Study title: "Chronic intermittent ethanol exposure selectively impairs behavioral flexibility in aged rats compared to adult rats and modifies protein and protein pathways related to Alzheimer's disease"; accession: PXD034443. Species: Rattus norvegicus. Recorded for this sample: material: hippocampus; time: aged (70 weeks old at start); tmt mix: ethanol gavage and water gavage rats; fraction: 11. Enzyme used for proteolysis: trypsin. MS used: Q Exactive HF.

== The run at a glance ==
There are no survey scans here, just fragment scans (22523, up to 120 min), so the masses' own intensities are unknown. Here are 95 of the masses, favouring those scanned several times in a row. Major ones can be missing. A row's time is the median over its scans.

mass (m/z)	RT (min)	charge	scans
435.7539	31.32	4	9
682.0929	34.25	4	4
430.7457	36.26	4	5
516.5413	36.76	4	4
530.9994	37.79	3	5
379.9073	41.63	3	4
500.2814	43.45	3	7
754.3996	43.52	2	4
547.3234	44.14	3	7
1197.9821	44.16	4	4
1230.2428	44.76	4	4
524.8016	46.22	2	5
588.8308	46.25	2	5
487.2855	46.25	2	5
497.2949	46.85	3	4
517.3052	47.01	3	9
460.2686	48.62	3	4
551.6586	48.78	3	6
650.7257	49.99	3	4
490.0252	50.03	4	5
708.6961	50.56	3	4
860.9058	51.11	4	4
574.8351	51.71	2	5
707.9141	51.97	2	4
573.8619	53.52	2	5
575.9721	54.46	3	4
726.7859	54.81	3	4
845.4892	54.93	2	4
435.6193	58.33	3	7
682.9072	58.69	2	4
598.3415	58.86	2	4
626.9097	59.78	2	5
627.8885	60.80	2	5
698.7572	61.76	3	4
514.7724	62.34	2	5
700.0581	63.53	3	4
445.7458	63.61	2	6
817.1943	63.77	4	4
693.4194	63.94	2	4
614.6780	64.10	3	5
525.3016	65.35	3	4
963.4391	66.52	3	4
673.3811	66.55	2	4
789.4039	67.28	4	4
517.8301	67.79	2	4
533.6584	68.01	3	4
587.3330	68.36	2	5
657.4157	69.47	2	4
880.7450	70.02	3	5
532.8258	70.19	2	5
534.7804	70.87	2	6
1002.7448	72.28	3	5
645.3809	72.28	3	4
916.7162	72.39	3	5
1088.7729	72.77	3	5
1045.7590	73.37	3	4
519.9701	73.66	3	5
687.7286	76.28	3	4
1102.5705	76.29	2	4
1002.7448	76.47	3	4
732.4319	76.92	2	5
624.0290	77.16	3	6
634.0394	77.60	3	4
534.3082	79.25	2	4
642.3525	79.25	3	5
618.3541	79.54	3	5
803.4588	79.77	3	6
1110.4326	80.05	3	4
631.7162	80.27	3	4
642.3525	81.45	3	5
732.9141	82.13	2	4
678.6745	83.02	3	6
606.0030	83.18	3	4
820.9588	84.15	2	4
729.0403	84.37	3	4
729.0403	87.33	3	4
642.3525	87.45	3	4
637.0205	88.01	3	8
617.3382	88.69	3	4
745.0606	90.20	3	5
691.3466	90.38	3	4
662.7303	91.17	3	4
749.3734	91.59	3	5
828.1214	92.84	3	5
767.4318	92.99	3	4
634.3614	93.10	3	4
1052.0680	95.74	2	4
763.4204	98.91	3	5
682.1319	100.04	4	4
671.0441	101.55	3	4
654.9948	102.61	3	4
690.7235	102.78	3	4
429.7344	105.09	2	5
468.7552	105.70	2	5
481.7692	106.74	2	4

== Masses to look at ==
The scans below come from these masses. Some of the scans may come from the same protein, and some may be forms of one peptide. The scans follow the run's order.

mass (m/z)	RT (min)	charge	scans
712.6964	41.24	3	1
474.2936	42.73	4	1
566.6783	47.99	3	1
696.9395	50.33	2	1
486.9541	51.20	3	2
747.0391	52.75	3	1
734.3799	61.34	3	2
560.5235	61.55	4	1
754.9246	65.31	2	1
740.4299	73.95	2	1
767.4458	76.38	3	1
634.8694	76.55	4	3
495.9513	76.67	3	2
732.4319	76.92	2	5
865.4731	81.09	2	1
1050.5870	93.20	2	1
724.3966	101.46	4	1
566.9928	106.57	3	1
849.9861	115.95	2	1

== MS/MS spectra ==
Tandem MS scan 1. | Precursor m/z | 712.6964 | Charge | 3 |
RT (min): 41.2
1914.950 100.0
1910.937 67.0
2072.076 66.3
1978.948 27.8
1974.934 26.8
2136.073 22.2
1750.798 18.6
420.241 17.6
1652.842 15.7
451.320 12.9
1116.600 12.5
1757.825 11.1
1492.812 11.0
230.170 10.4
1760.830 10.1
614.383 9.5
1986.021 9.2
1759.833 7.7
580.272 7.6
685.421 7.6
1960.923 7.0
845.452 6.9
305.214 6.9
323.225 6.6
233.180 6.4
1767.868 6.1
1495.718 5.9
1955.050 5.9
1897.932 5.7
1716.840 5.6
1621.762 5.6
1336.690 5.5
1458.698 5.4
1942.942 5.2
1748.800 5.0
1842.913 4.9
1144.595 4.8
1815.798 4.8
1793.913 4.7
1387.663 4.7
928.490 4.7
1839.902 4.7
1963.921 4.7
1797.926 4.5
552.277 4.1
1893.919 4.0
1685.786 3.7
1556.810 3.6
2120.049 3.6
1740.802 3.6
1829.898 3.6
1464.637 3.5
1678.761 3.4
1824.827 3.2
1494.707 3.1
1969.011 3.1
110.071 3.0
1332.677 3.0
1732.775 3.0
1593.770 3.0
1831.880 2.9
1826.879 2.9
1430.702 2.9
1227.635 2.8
Ion assignments: none
Candidates: unknown

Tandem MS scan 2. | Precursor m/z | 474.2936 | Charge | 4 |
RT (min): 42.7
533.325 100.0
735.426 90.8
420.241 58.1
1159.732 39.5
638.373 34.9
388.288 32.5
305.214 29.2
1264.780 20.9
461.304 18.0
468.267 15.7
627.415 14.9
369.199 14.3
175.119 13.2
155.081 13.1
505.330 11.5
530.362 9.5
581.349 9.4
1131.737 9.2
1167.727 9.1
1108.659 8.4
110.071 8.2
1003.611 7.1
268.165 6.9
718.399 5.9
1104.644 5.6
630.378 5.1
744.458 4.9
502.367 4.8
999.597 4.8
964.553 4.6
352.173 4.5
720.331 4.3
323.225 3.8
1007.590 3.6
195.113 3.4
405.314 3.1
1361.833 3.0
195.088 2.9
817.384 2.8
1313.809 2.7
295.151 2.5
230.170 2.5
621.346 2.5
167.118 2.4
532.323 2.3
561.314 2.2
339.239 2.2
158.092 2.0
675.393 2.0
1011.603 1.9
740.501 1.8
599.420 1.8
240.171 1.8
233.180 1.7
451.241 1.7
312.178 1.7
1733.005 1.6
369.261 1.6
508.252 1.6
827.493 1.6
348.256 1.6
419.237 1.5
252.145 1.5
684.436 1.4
Ion assignments: 175.119 is y1 | 312.178 is y2 | 369.199 is y3 | 468.267 is y4 | 581.349 is y5 | 638.373 is y6 | 735.426 is y7 | 1167.727 is y8 | 1264.780 is y9 | 1361.833 is y10 | 420.241 is b1 | 533.325 is b2 | 630.378 is b3 | 1159.732 is b5 | 1313.809 is b7 | 158.092 is y1-NH3 | 295.151 is y2-NH3 | 352.173 is y3-NH3 | 451.241 is y4-NH3 | 621.346 is y6-NH3 | 718.399 is y7-NH3 | 505.330 is a2 | 1131.737 is a5 | 155.081 is internal PG | 167.118 is internal PP-CO | 195.088 is internal GH | 195.113 is internal PP | 268.165 is internal PGL | 502.367 is internal PK[TMTpro]-CO | 530.362 is internal PK[TMTpro] | 561.314 is internal PGLVGH | 627.415 is internal PPK[TMTpro] | 684.436 is internal PK[TMTpro]PG | 740.501 is internal LPPK[TMTpro] | 110.071 is immonium H | 305.214 is tag ion
Candidates:
  [TMTpro]-DLPPK[TMTpro]PGLVGHR	near certain, 99%
Source protein: Glycerophosphodiester phosphodiesterase domain containing 2 (Predicted), isoform CRA_a (Gdpd2, A6IQ87)

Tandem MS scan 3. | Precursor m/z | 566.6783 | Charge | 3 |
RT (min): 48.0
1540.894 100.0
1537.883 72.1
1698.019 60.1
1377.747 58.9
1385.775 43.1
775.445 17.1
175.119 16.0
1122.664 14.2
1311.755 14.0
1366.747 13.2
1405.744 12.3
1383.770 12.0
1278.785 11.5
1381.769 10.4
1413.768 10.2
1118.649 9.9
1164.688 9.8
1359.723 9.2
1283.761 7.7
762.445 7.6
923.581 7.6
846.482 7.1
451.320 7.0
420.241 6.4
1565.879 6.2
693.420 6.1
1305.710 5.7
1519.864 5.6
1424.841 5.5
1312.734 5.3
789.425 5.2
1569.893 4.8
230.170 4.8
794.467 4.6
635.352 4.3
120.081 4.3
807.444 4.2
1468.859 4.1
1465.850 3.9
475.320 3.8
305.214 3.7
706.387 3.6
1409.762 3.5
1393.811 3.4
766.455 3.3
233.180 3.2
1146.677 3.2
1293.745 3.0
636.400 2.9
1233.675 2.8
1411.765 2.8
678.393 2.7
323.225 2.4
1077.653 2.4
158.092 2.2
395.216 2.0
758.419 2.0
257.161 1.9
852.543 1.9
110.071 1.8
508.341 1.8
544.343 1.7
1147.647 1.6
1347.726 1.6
Ion assignments: 175.119 is y1 | 678.393 is y6 | 775.445 is y7 | 846.482 is y8 | 1278.785 is y9 | 420.241 is b1 | 852.543 is b2 | 923.581 is b3 | 1077.653 is b5 | 1164.688 is b6 | 1311.755 is b7 | 1424.841 is b8 | 158.092 is y1-NH3 | 257.161 is y2-NH3 | 758.419 is y7-NH3 | 1146.677 is b6-H2O | 1293.745 is b7-H2O | 1283.761 is a7 | 1698.019 is precursor | 120.081 is immonium F | 305.214 is tag ion
Candidates:
  [TMTpro]-DK[TMTpro]APGSFIVR	near certain, 99%
Source protein: Tensin 3 (Tns3, A0A8I6A502)

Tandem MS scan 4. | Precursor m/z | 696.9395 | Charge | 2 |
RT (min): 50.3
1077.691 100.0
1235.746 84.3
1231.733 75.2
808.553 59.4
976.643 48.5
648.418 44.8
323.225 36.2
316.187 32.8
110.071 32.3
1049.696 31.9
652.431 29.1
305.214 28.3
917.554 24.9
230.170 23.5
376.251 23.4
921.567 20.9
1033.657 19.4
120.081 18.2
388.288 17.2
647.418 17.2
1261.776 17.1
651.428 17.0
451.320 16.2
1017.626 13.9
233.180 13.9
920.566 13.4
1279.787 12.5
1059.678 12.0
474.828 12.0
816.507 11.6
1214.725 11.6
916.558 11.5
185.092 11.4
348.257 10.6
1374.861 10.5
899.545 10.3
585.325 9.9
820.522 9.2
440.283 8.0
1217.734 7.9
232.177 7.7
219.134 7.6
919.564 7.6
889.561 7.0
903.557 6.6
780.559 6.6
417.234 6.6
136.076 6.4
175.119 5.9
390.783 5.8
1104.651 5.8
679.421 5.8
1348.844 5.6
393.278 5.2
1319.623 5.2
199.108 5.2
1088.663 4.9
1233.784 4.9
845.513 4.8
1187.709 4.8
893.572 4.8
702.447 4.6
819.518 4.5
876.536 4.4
Ion assignments: 219.134 is y2 | 316.187 is y3 | 417.234 is y4 | 585.325 is y6 | 1017.626 is y7 | 376.251 is b1 | 808.553 is b2 | 976.643 is b4 | 1077.691 is b5 | 1261.776 is b7 | 1059.678 is b5-H2O | 348.257 is a1 | 780.559 is a2 | 1049.696 is a5 | 1233.784 is a7 | 702.447 is internal K[TMTpro]PAT | 305.214 is tag ion
Candidates:
  [TMTpro]-AK[TMTpro]PATPSL	near certain, 99%
Source protein: Bicaudal D homolog 2 (Drosophila), isoform CRA_a (Bicd2, Q712J3)

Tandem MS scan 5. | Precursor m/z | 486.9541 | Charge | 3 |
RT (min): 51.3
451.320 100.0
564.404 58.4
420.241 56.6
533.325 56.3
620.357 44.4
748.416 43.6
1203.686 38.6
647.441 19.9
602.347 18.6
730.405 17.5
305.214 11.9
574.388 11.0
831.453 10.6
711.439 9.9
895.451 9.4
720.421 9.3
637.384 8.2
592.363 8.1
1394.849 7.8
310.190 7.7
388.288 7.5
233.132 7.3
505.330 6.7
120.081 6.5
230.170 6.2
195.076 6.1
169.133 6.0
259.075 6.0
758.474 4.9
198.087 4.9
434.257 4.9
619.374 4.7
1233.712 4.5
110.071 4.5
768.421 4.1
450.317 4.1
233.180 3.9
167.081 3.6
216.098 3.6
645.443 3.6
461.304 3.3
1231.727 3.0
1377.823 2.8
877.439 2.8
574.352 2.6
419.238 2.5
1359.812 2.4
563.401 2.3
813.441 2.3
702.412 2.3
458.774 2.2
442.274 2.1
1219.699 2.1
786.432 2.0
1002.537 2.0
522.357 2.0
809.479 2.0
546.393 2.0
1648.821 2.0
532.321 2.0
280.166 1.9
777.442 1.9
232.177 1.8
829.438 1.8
Ion assignments: 451.320 is y1 | 564.404 is y2 | 711.439 is y3 | 420.241 is b1 | 533.325 is b2 | 620.357 is b3 | 748.416 is b4 | 895.451 is b5 | 546.393 is y2-H2O | 647.441 is y3-CH4SO | 602.347 is b3-H2O | 730.405 is b4-H2O | 831.453 is b5-CH4SO | 877.439 is b5-H2O | 505.330 is a2 | 592.363 is a3 | 720.421 is a4 | 198.087 is internal SQ-H2O | 216.098 is internal SQ | 305.214 is tag ion
Candidates:
  [TMTpro]-DLSQM[Oxidation]LK[TMTpro]	likely, 75%
  [TMTpro]-DLSQM[Oxidation]IK[TMTpro]	long shot, 25%
Source protein: Syntaxin-binding protein 1 (Stxbp1, P61765) (or a close relative)

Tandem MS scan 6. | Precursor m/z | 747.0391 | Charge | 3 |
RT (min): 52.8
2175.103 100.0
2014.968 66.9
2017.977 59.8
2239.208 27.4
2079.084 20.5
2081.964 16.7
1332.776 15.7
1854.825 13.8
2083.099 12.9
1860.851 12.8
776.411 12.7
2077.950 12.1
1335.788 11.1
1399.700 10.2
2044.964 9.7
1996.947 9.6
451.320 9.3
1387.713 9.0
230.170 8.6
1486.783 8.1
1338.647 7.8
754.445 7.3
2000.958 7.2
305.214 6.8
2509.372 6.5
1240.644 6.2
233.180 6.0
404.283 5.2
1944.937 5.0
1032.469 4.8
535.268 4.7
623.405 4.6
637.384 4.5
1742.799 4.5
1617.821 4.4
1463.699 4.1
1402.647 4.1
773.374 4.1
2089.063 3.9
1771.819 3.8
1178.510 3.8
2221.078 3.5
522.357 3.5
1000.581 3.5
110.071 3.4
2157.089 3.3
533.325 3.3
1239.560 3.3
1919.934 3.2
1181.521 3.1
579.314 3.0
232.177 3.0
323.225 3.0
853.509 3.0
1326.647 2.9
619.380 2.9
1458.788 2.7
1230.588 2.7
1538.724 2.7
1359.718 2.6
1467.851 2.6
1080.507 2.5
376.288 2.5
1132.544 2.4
Ion assignments: 451.320 is y1 | 637.384 is y3 | 1132.544 is y8 | 1463.699 is y11 | 404.283 is b1 | 533.325 is b2 | 776.411 is b4 | 1402.647 is b10 | 1399.700 is y11-CH4SO | 1771.819 is y14-CH4SO | 1338.647 is b10-CH4SO | 1538.724 is b12-CH4SO | 376.288 is a1 | 305.214 is tag ion
Candidates:
  [TMTpro]-VEQDLAM[Oxidation]GTDAEGEK[TMTpro] + a sodium ion in place of a proton (+21.982 Da) (site open)	toss-up, 40%
Source protein: Syntaxin-binding protein 1 (Stxbp1, P61765), if the peptide is right

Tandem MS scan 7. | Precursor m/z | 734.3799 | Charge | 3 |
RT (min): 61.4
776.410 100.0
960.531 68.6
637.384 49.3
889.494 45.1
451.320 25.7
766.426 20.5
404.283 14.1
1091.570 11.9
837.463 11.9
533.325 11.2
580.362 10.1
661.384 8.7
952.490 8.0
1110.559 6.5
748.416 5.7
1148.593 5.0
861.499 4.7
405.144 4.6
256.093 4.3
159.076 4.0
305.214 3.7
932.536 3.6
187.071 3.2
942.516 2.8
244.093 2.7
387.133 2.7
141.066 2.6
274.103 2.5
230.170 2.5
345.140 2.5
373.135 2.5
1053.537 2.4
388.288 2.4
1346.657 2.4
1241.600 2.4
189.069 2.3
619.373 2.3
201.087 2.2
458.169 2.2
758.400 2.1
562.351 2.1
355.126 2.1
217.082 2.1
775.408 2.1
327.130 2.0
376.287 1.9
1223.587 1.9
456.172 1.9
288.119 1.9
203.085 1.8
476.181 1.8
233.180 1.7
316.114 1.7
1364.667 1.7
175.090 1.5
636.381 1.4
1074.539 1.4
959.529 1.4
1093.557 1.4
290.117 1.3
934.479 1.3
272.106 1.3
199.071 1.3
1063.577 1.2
Ion assignments: 451.320 is y1 | 580.362 is y2 | 637.384 is y3 | 766.426 is y4 | 837.463 is y5 | 952.490 is y6 | 1053.537 is y7 | 1110.559 is y8 | 1241.600 is y9 | 404.283 is b1 | 533.325 is b2 | 661.384 is b3 | 776.410 is b4 | 889.494 is b5 | 960.531 is b6 | 1091.570 is b7 | 1148.593 is b8 | 1364.667 is b10 | 562.351 is y2-H2O | 619.373 is y3-H2O | 748.416 is y4-H2O | 934.479 is y6-H2O | 1223.587 is y9-H2O | 758.400 is b4-H2O | 942.516 is b6-H2O | 1074.539 is b7-NH3 | 1346.657 is b10-H2O | 376.287 is a1 | 861.499 is a5 | 932.536 is a6 | 1063.577 is a7 | 141.066 is internal GT-H2O | 159.076 is internal GT | 175.090 is internal AM-CO | 187.071 is internal DA | 189.069 is internal MG | 199.071 is internal TD-H2O | 201.087 is internal AE | 203.085 is internal AM | 217.082 is internal TD | 244.093 is internal QD | 256.093 is internal GTD-H2O | 272.106 is internal MGT-H2O | 274.103 is internal GTD | 288.119 is internal TDA | 290.117 is internal MGT | 316.114 is internal DAE | 345.140 is internal GTDA | 355.126 is internal EQD-H2O | 373.135 is internal EQD | 405.144 is internal MGTD | 305.214 is tag ion
Candidates:
  [TMTpro]-VEQDLAMGTDAEGEK[TMTpro]	near certain, 99%
Source protein: Syntaxin-binding protein 1 (Stxbp1, P61765)

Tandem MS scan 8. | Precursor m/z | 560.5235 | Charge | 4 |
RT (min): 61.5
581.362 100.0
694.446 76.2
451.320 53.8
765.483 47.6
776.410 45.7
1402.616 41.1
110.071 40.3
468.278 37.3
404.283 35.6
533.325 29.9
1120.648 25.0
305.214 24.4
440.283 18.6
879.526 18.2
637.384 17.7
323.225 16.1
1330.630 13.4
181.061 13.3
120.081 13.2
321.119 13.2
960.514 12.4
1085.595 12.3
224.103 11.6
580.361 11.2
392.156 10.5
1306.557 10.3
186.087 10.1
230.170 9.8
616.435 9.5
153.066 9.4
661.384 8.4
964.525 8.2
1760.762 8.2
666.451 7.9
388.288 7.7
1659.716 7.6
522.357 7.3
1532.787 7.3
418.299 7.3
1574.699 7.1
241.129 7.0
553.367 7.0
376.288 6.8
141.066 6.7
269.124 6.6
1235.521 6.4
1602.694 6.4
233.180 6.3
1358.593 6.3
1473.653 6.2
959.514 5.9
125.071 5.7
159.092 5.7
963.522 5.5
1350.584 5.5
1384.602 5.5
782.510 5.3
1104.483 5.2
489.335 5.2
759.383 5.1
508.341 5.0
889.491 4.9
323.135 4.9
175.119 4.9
Against scan 7, this peptide measures about 37.95 Da heavier. Shared peaks include scan 7's b1, b2, b3, b4, b5, y1, y2 and y3. Moved by the same mass: scan 7's b10 to 1402.616.
Ion assignments: 451.320 is y1 | 580.361 is y2 | 637.384 is y3 | 1350.584 is y10 | 404.283 is b1 | 533.325 is b2 | 661.384 is b3 | 776.410 is b4 | 889.491 is b5 | 1402.616 is b10 | 1473.653 is b11 | 1602.694 is b12 | 1659.716 is b13 | 759.383 is b4-NH3 | 1384.602 is b10-H2O | 376.288 is a1 | 1574.699 is a12 | 305.214 is tag ion
Candidates:
  [TMTpro]-VEQDLAMGTDAEGEK[TMTpro] + a calcium ion in place of two protons (+37.947 Da) (site open)	very likely, 90%
Source protein: Syntaxin-binding protein 1 (Stxbp1, P61765)

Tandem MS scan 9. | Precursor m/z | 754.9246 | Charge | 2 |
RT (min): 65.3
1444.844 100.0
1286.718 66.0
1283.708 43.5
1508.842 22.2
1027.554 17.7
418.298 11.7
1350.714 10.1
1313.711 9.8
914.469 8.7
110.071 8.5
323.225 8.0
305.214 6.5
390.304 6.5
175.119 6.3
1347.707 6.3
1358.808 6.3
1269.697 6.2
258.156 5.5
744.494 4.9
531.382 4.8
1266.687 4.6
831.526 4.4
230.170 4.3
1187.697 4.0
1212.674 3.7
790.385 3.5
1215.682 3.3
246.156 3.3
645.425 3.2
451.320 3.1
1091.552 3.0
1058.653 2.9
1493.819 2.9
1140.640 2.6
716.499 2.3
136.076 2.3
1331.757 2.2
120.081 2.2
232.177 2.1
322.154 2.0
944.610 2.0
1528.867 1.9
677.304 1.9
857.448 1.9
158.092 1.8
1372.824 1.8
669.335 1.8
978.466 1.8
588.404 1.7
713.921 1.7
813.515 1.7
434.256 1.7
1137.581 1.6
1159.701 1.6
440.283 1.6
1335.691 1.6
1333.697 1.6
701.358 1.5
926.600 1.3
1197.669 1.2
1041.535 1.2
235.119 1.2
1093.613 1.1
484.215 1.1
Ion assignments: 175.119 is y1 | 322.154 is y2 | 978.466 is y9 | 1091.552 is y10 | 418.298 is b1 | 531.382 is b2 | 588.404 is b3 | 645.425 is b4 | 744.494 is b5 | 831.526 is b6 | 944.610 is b7 | 1058.653 is b8 | 1187.697 is b9 | 158.092 is y1-NH3 | 258.156 is y2-CH4SO | 701.358 is y6-CH4SO | 857.448 is y8-CH4SO | 914.469 is y9-CH4SO | 1027.554 is y10-CH4SO | 813.515 is b6-H2O | 926.600 is b7-H2O | 390.304 is a1 | 716.499 is a5 | 1159.701 is a9 | 1508.842 is precursor | 305.214 is tag ion
Candidates:
  [TMTpro]-ILGGVSLNEM[Oxidation]R	very likely, 90%
Source protein: Syntaxin-binding protein 1 (Stxbp1, P61765)

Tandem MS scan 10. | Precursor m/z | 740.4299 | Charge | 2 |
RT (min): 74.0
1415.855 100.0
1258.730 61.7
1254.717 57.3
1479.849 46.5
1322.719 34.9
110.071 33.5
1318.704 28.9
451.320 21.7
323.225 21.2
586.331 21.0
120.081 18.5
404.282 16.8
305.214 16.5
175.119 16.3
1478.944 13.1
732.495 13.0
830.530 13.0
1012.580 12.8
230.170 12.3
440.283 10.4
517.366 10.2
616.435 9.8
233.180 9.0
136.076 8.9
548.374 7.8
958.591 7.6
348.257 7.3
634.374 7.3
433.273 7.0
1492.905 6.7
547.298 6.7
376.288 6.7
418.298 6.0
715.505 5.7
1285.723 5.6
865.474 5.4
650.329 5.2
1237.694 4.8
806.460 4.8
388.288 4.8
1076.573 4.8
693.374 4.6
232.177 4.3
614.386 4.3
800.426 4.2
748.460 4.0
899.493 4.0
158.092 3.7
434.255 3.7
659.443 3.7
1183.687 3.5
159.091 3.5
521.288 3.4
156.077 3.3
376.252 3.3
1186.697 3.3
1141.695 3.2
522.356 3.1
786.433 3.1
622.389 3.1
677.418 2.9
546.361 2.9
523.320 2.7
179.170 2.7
Ion assignments: 175.119 is y1 | 650.329 is y5 | 1076.573 is y9 | 404.282 is b1 | 517.366 is b2 | 616.435 is b3 | 715.505 is b4 | 830.530 is b5 | 958.591 is b6 | 158.092 is y1-NH3 | 586.331 is y5-CH4SO | 800.426 is y7-CH4SO | 899.493 is y8-CH4SO | 1012.580 is y9-CH4SO | 376.288 is a1 | 1479.849 is precursor | 305.214 is tag ion
Candidates:
  [TMTpro]-VLVVDQLSM[Oxidation]R	very likely, 90%
Source protein: Syntaxin-binding protein 1 (Stxbp1, P61765)

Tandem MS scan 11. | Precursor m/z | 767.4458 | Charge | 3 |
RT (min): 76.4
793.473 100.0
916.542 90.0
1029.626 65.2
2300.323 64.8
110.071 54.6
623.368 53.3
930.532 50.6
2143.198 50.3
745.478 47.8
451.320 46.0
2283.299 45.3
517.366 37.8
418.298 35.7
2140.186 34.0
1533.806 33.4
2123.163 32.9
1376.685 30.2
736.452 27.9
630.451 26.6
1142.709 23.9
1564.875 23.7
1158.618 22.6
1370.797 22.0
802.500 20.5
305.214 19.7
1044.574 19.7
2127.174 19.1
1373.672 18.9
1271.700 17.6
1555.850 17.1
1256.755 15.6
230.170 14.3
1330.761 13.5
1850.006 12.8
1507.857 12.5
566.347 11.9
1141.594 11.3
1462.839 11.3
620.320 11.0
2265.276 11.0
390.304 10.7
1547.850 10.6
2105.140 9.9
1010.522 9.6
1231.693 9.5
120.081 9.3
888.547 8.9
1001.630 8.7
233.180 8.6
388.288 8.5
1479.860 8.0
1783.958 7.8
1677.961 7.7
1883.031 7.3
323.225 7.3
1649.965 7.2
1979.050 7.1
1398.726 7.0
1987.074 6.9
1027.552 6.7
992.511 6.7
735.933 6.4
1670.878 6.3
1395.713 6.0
Ion assignments: 451.320 is y1 | 566.347 is y2 | 623.368 is y3 | 736.452 is y4 | 793.473 is y5 | 930.532 is y6 | 1044.574 is y7 | 1158.618 is y8 | 1271.700 is y9 | 1555.850 is y12 | 1670.878 is y13 | 1783.958 is y14 | 1883.031 is y15 | 418.298 is b1 | 517.366 is b2 | 630.451 is b3 | 745.478 is b4 | 802.500 is b5 | 916.542 is b6 | 1029.626 is b7 | 1142.709 is b8 | 1256.755 is b9 | 1370.797 is b10 | 1507.857 is b11 | 1564.875 is b12 | 1677.961 is b13 | 1850.006 is b15 | 1027.552 is y7-NH3 | 1141.594 is y8-NH3 | 1547.850 is b12-NH3 | 390.304 is a1 | 888.547 is a6 | 1001.630 is a7 | 1479.860 is a11 | 1649.965 is a13 | 2300.323 is precursor | 110.071 is immonium H | 305.214 is tag ion
Candidates:
  [TMTpro]-LVLDGNLLNNHGLGDK[TMTpro]	near certain, 99%
Source protein: Leucine-rich repeat transmembrane protein FLRT3 (Flrt3, B1H234)

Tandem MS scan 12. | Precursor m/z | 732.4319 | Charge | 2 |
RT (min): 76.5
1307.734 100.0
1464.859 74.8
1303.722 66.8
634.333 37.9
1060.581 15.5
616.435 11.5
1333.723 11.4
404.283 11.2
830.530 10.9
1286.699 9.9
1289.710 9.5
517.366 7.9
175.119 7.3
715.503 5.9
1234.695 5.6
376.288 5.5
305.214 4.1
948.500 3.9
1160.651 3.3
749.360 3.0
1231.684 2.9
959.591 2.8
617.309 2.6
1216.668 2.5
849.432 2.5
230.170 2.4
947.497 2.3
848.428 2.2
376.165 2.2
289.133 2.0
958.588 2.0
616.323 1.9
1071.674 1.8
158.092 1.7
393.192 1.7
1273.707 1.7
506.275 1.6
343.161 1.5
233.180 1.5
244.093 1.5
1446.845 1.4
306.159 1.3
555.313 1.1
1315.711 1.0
Relative to scan 10, this peptide measures about 16.00 Da lighter. The peaks in common include scan 10's b1, b2, b3, b4, b5, b6 and y1. Moved by the same mass: scan 10's y5 to 634.333, y9 to 1060.581.
Ion assignments: 175.119 is y1 | 306.159 is y2 | 393.192 is y3 | 506.275 is y4 | 634.333 is y5 | 749.360 is y6 | 848.428 is y7 | 947.497 is y8 | 1060.581 is y9 | 404.283 is b1 | 517.366 is b2 | 616.435 is b3 | 715.503 is b4 | 830.530 is b5 | 958.588 is b6 | 1071.674 is b7 | 158.092 is y1-NH3 | 289.133 is y2-NH3 | 376.165 is y3-NH3 | 616.323 is y5-H2O | 617.309 is y5-NH3 | 376.288 is a1 | 343.161 is internal VDQ | 305.214 is tag ion
Candidates:
  [TMTpro]-VLVVDQLSMR	near certain, 99%
Source protein: Syntaxin-binding protein 1 (Stxbp1, P61765)

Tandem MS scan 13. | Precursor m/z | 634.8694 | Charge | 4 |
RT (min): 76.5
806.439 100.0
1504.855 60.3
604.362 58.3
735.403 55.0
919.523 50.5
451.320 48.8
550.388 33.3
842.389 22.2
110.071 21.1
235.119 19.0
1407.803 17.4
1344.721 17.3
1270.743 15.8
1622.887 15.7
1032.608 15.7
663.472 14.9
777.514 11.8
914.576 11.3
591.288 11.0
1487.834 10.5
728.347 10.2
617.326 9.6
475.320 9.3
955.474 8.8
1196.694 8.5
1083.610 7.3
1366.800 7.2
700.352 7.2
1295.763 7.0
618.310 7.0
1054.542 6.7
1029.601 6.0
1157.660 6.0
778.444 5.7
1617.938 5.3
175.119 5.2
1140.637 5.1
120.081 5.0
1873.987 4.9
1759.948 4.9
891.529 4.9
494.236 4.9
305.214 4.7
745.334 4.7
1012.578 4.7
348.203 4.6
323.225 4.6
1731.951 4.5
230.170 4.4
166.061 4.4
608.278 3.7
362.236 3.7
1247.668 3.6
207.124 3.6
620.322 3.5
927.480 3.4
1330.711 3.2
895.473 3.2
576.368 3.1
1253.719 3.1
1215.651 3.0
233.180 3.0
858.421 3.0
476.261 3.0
Ion assignments: 451.320 is y1 | 550.388 is y2 | 663.472 is y3 | 777.514 is y4 | 914.576 is y5 | 1029.601 is y6 | 1157.660 is y7 | 1270.743 is y8 | 1407.803 is y9 | 1504.855 is y10 | 1617.938 is y11 | 362.236 is b1 | 475.320 is b2 | 604.362 is b3 | 735.403 is b4 | 806.439 is b5 | 919.523 is b6 | 1032.608 is b7 | 1622.887 is b12 | 1759.948 is b13 | 1873.987 is b14 | 1012.578 is y6-NH3 | 1140.637 is y7-NH3 | 1253.719 is y8-NH3 | 1487.834 is y10-NH3 | 576.368 is a3 | 778.444 is a5 | 891.529 is a6 | 1731.951 is a13 | 207.124 is internal PH-CO | 235.119 is internal PH | 348.203 is internal LPH | 476.261 is internal PHLQ | 494.236 is internal HLQD | 591.288 is internal PHLQD | 728.347 is internal PHLQDH | 110.071 is immonium H | 305.214 is tag ion
Candidates:
  [TMTpro]-GLEMALLPHLQDHNLVK[TMTpro]	near certain, 99%
Source protein: Conserved oligomeric Golgi complex subunit 7 (Cog7, Q3T1G7)

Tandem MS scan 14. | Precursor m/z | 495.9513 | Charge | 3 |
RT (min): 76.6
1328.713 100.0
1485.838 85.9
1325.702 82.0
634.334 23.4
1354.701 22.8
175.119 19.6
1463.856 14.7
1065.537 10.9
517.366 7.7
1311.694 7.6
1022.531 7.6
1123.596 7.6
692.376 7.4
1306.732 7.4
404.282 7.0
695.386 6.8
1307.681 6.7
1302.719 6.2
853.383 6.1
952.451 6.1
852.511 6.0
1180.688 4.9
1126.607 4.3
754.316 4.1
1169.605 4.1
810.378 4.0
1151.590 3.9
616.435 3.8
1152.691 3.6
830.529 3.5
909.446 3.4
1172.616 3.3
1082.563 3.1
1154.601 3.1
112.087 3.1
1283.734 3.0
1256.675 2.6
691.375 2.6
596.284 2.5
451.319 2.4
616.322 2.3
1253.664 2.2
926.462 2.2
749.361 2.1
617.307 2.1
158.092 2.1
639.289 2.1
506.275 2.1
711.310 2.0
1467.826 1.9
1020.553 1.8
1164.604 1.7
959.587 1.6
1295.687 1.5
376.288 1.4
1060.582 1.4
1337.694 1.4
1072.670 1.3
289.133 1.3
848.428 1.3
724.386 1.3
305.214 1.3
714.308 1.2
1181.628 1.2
Relative to scan 12, this peptide measures about 21.98 Da heavier. Recurring here: that scan's b1, b2, b3, y1, y4 and y5. Moved by the same mass: scan 12's b5 to 852.511, y9 to 1082.563.
Ion assignments: 175.119 is y1 | 506.275 is y4 | 634.334 is y5 | 1082.563 is y9 | 404.282 is b1 | 517.366 is b2 | 616.435 is b3 | 852.511 is b5 | 1180.688 is b8 | 158.092 is y1-NH3 | 289.133 is y2-NH3 | 616.322 is y5-H2O | 617.307 is y5-NH3 | 754.316 is y6-NH3 | 853.383 is y7-NH3 | 952.451 is y8-NH3 | 1065.537 is y9-NH3 | 376.288 is a1 | 1152.691 is a8 | 1485.838 is precursor | 112.087 is immonium R-NH3 | 305.214 is tag ion
Candidates:
  [TMTpro]-VLVVDQLSMR + a sodium ion in place of a proton (+21.982 Da) (site open)	very likely, 90%
Source protein: Syntaxin-binding protein 1 (Stxbp1, P61765)

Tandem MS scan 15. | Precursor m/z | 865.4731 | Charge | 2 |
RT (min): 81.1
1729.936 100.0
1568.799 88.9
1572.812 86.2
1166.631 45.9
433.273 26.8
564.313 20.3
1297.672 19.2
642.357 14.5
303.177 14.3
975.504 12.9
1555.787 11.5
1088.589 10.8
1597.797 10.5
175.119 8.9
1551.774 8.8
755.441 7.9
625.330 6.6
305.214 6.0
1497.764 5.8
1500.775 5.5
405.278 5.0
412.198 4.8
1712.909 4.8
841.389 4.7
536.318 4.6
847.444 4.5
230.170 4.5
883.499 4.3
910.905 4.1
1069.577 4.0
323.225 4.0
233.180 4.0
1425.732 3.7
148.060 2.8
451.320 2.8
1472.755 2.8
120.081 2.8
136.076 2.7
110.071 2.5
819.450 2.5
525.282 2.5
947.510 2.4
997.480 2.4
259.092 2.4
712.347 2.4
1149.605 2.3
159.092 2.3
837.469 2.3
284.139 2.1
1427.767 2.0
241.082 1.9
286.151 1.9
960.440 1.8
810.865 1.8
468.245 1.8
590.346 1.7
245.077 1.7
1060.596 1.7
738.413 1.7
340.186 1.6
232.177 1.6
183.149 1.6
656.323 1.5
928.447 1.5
Ion assignments: 175.119 is y1 | 303.177 is y2 | 642.357 is y5 | 755.441 is y6 | 883.499 is y7 | 1069.577 is y8 | 1166.631 is y9 | 1297.672 is y10 | 433.273 is b1 | 564.313 is b2 | 847.444 is b4 | 975.504 is b5 | 1088.589 is b6 | 1427.767 is b9 | 286.151 is y2-NH3 | 625.330 is y5-NH3 | 738.413 is y6-NH3 | 1149.605 is y9-NH3 | 405.278 is a1 | 536.318 is a2 | 819.450 is a4 | 947.510 is a5 | 1060.596 is a6 | 1729.936 is precursor | 340.186 is internal PLE | 412.198 is internal PWQ | 468.245 is internal PLEQ | 525.282 is internal PWQL | 159.092 is immonium W | 305.214 is tag ion
Candidates:
  [TMTpro]-QMPWQLPLEQR	near certain, 99%
Source protein: RIMS-binding protein 2 (Rimbp2, Q9JIR1)

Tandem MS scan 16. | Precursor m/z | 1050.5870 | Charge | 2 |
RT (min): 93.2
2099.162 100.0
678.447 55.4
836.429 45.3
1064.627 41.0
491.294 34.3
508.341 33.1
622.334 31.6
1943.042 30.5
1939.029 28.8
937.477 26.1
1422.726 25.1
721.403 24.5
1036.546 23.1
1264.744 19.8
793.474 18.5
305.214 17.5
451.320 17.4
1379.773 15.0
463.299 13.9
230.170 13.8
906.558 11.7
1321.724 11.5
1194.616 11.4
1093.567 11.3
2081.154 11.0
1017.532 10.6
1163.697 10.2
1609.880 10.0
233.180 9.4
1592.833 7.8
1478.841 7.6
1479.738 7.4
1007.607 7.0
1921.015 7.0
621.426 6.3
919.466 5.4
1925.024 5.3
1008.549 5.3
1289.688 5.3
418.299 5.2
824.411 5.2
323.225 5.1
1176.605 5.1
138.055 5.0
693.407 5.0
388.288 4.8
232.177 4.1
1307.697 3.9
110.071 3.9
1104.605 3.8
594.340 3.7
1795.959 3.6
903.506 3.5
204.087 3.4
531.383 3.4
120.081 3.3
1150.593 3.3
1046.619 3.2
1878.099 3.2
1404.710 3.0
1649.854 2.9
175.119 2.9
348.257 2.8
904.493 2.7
Ion assignments: 451.320 is y1 | 508.341 is y2 | 621.426 is y3 | 678.447 is y4 | 793.474 is y5 | 906.558 is y6 | 1007.607 is y7 | 1064.627 is y8 | 1163.697 is y9 | 1264.744 is y10 | 1379.773 is y11 | 1478.841 is y12 | 1609.880 is y13 | 491.294 is b1 | 622.334 is b2 | 721.403 is b3 | 836.429 is b4 | 937.477 is b5 | 1036.546 is b6 | 1093.567 is b7 | 1194.616 is b8 | 1307.697 is b9 | 1422.726 is b10 | 1479.738 is b11 | 1592.833 is b12 | 1649.854 is b13 | 1046.619 is y8-H2O | 919.466 is b5-H2O | 1176.605 is b8-H2O | 1289.688 is b9-H2O | 1404.710 is b10-H2O | 463.299 is a1 | 594.340 is a2 | 693.407 is a3 | 1008.549 is a6 | 305.214 is tag ion
Candidates:
  [TMTpro]-WMVDTVGTLN[Deamidated]GLGK[TMTpro]	near certain, 99%
Source protein: Solute carrier family 7, member 14 (Slc7a14, D3ZSU3)

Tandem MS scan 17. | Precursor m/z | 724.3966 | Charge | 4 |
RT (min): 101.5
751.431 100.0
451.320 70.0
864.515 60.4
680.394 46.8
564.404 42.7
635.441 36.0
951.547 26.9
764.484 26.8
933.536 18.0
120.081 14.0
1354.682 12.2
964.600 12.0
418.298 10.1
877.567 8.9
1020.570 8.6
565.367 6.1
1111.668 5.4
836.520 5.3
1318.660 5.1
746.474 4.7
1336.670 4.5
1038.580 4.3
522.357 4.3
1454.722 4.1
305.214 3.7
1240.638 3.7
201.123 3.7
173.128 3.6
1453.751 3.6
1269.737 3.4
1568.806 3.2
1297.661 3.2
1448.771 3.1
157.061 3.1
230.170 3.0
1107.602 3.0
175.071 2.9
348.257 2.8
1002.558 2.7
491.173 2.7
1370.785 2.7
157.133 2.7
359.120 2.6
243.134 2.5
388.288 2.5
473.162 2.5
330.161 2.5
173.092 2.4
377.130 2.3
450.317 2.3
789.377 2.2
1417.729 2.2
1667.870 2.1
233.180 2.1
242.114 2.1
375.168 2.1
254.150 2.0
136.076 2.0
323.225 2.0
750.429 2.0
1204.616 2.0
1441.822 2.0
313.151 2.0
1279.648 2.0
Ion assignments: 451.320 is y1 | 564.404 is y2 | 635.441 is y3 | 764.484 is y4 | 877.567 is y5 | 964.600 is y6 | 1111.668 is y7 | 1269.737 is y9 | 1370.785 is y10 | 1441.822 is y11 | 418.298 is b1 | 565.367 is b2 | 680.394 is b3 | 751.431 is b4 | 864.515 is b5 | 951.547 is b6 | 1038.580 is b7 | 1240.638 is b9 | 1297.661 is b10 | 1354.682 is b11 | 1453.751 is b12 | 746.474 is y4-H2O | 933.536 is b6-H2O | 1020.570 is b7-H2O | 1107.602 is b8-H2O | 1279.648 is b10-H2O | 1336.670 is b11-H2O | 836.520 is a5 | 157.061 is internal SS-H2O | 173.092 is internal AT | 173.128 is internal LS-CO | 175.071 is internal SS | 201.123 is internal LS | 243.134 is internal LE | 377.130 is internal SSSD | 120.081 is immonium F | 305.214 is tag ion
Candidates:
  [TMTpro]-LFDALSSSDGGVATGTFSLEALK[TMTpro]	near certain, 99%
Source protein: MTOR-associated protein MEAK7 (Meak7, A0ABK0LQB5)

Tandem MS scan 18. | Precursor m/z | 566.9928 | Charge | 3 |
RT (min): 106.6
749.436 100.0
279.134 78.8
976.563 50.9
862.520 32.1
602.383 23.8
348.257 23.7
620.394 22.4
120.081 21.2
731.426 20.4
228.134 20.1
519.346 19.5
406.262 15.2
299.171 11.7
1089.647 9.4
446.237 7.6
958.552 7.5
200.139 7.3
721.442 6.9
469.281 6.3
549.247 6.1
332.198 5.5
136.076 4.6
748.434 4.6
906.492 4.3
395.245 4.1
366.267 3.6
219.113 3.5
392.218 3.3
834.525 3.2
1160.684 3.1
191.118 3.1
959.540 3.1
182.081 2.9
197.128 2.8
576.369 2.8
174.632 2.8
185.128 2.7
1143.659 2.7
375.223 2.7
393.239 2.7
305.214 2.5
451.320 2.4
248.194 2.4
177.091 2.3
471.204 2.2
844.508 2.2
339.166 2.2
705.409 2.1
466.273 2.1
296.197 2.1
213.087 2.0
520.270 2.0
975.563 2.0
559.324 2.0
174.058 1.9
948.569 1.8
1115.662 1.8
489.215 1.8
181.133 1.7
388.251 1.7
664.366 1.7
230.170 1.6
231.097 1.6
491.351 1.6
Ion assignments: 182.081 is y1 | 279.134 is y2 | 392.218 is y3 | 406.262 is b1 | 519.346 is b2 | 620.394 is b3 | 749.436 is b4 | 862.520 is b5 | 976.563 is b6 | 1089.647 is b7 | 1160.684 is b8 | 602.383 is b3-H2O | 731.426 is b4-H2O | 844.508 is b5-H2O | 958.552 is b6-H2O | 959.540 is b6-NH3 | 1143.659 is b8-NH3 | 491.351 is a2 | 721.442 is a4 | 834.525 is a5 | 948.569 is a6 | 185.128 is internal IA | 191.118 is internal AF-CO | 200.139 is internal IN-CO | 213.087 is internal TE-H2O | 219.113 is internal AF | 228.134 is internal IN | 231.097 is internal TE | 299.171 is internal NIA | 332.198 is internal IAF | 446.237 is internal NIAF | 120.081 is immonium F | 136.076 is immonium Y | 305.214 is tag ion
Candidates:
  [TMTpro]-TLTEINIAFLPY	near certain, 99%
Source protein: Syntaxin-binding protein 1 (Stxbp1, P61765)

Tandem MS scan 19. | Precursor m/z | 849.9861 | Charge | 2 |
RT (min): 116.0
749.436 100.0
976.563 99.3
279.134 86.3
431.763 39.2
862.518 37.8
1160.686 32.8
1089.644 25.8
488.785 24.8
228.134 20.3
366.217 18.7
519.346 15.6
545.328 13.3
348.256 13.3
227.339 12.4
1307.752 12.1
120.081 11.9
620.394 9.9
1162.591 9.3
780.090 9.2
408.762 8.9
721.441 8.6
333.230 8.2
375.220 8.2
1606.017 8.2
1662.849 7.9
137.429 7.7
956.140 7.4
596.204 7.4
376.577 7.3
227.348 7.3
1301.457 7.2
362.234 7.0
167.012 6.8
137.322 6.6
The same neutral mass as scan 18, at another charge, but 9 min later. Recurring here: scan 18's b2, b3, b4, b5, b6, b7, b8 and y2.
Ion assignments: 279.134 is y2 | 519.346 is b2 | 620.394 is b3 | 749.436 is b4 | 862.518 is b5 | 976.563 is b6 | 1089.644 is b7 | 1160.686 is b8 | 1307.752 is b9 | 721.441 is a4 | 228.134 is internal IN | 120.081 is immonium F
Candidates:
  [TMTpro]-TLTEINIAFLPY	near certain, 99%
Source protein: Syntaxin-binding protein 1 (Stxbp1, P61765)

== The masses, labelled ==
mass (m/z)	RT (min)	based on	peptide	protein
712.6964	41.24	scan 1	not assigned	-
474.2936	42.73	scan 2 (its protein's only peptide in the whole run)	[TMTpro]-DLPPK[TMTpro]PGLVGHR	Gdpd2 (rests on one peptide)
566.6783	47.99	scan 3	[TMTpro]-DK[TMTpro]APGSFIVR	Tns3
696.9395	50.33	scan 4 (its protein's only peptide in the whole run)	[TMTpro]-AK[TMTpro]PATPSL	Bicd2 (rests on one peptide)
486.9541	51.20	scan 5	[TMTpro]-DLSQM[Oxidation]LK[TMTpro] (I or L uncertain)	Stxbp1 (or a close relative)
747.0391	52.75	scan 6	[TMTpro]-VEQDLAM[Oxidation]GTDAEGEK[TMTpro] + a sodium ion in place of a proton (+21.982 Da) (site open) (only a guess)	Stxbp1, if the peptide is right
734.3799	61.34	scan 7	[TMTpro]-VEQDLAMGTDAEGEK[TMTpro]	Stxbp1
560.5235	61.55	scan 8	[TMTpro]-VEQDLAMGTDAEGEK[TMTpro] with a calcium ion in place of two protons (+37.947 Da) (unlocalised)	Stxbp1
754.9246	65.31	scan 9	[TMTpro]-ILGGVSLNEM[Oxidation]R	Stxbp1
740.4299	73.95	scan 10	[TMTpro]-VLVVDQLSM[Oxidation]R	Stxbp1
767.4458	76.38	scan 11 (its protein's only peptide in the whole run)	[TMTpro]-LVLDGNLLNNHGLGDK[TMTpro]	Flrt3 (rests on one peptide)
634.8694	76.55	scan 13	[TMTpro]-GLEMALLPHLQDHNLVK[TMTpro]	Cog7
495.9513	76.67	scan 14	[TMTpro]-VLVVDQLSMR with a sodium ion in place of a proton (+21.982 Da) (unlocalised)	Stxbp1
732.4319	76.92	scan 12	[TMTpro]-VLVVDQLSMR	Stxbp1
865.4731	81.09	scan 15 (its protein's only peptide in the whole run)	[TMTpro]-QMPWQLPLEQR	Rimbp2 (rests on one peptide)
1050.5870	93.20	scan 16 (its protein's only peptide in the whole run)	[TMTpro]-WMVDTVGTLN[Deamidated]GLGK[TMTpro]	Slc7a14 (rests on one peptide)
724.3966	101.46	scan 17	[TMTpro]-LFDALSSSDGGVATGTFSLEALK[TMTpro]	Meak7
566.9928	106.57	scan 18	[TMTpro]-TLTEINIAFLPY	Stxbp1
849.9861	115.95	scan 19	[TMTpro]-TLTEINIAFLPY	Stxbp1

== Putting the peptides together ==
- Scans 5, 7, 8, 9, 10, 12, 14, 18 and 19: 5 peptides of Syntaxin-binding protein 1 (Stxbp1, P61765). These scans cover residues 30-39, 129-140, 326-332, 368-382 and 541-551 of its 594 residues. 1 of the peptides could also come from a close relative. Scan 6 may belong here too.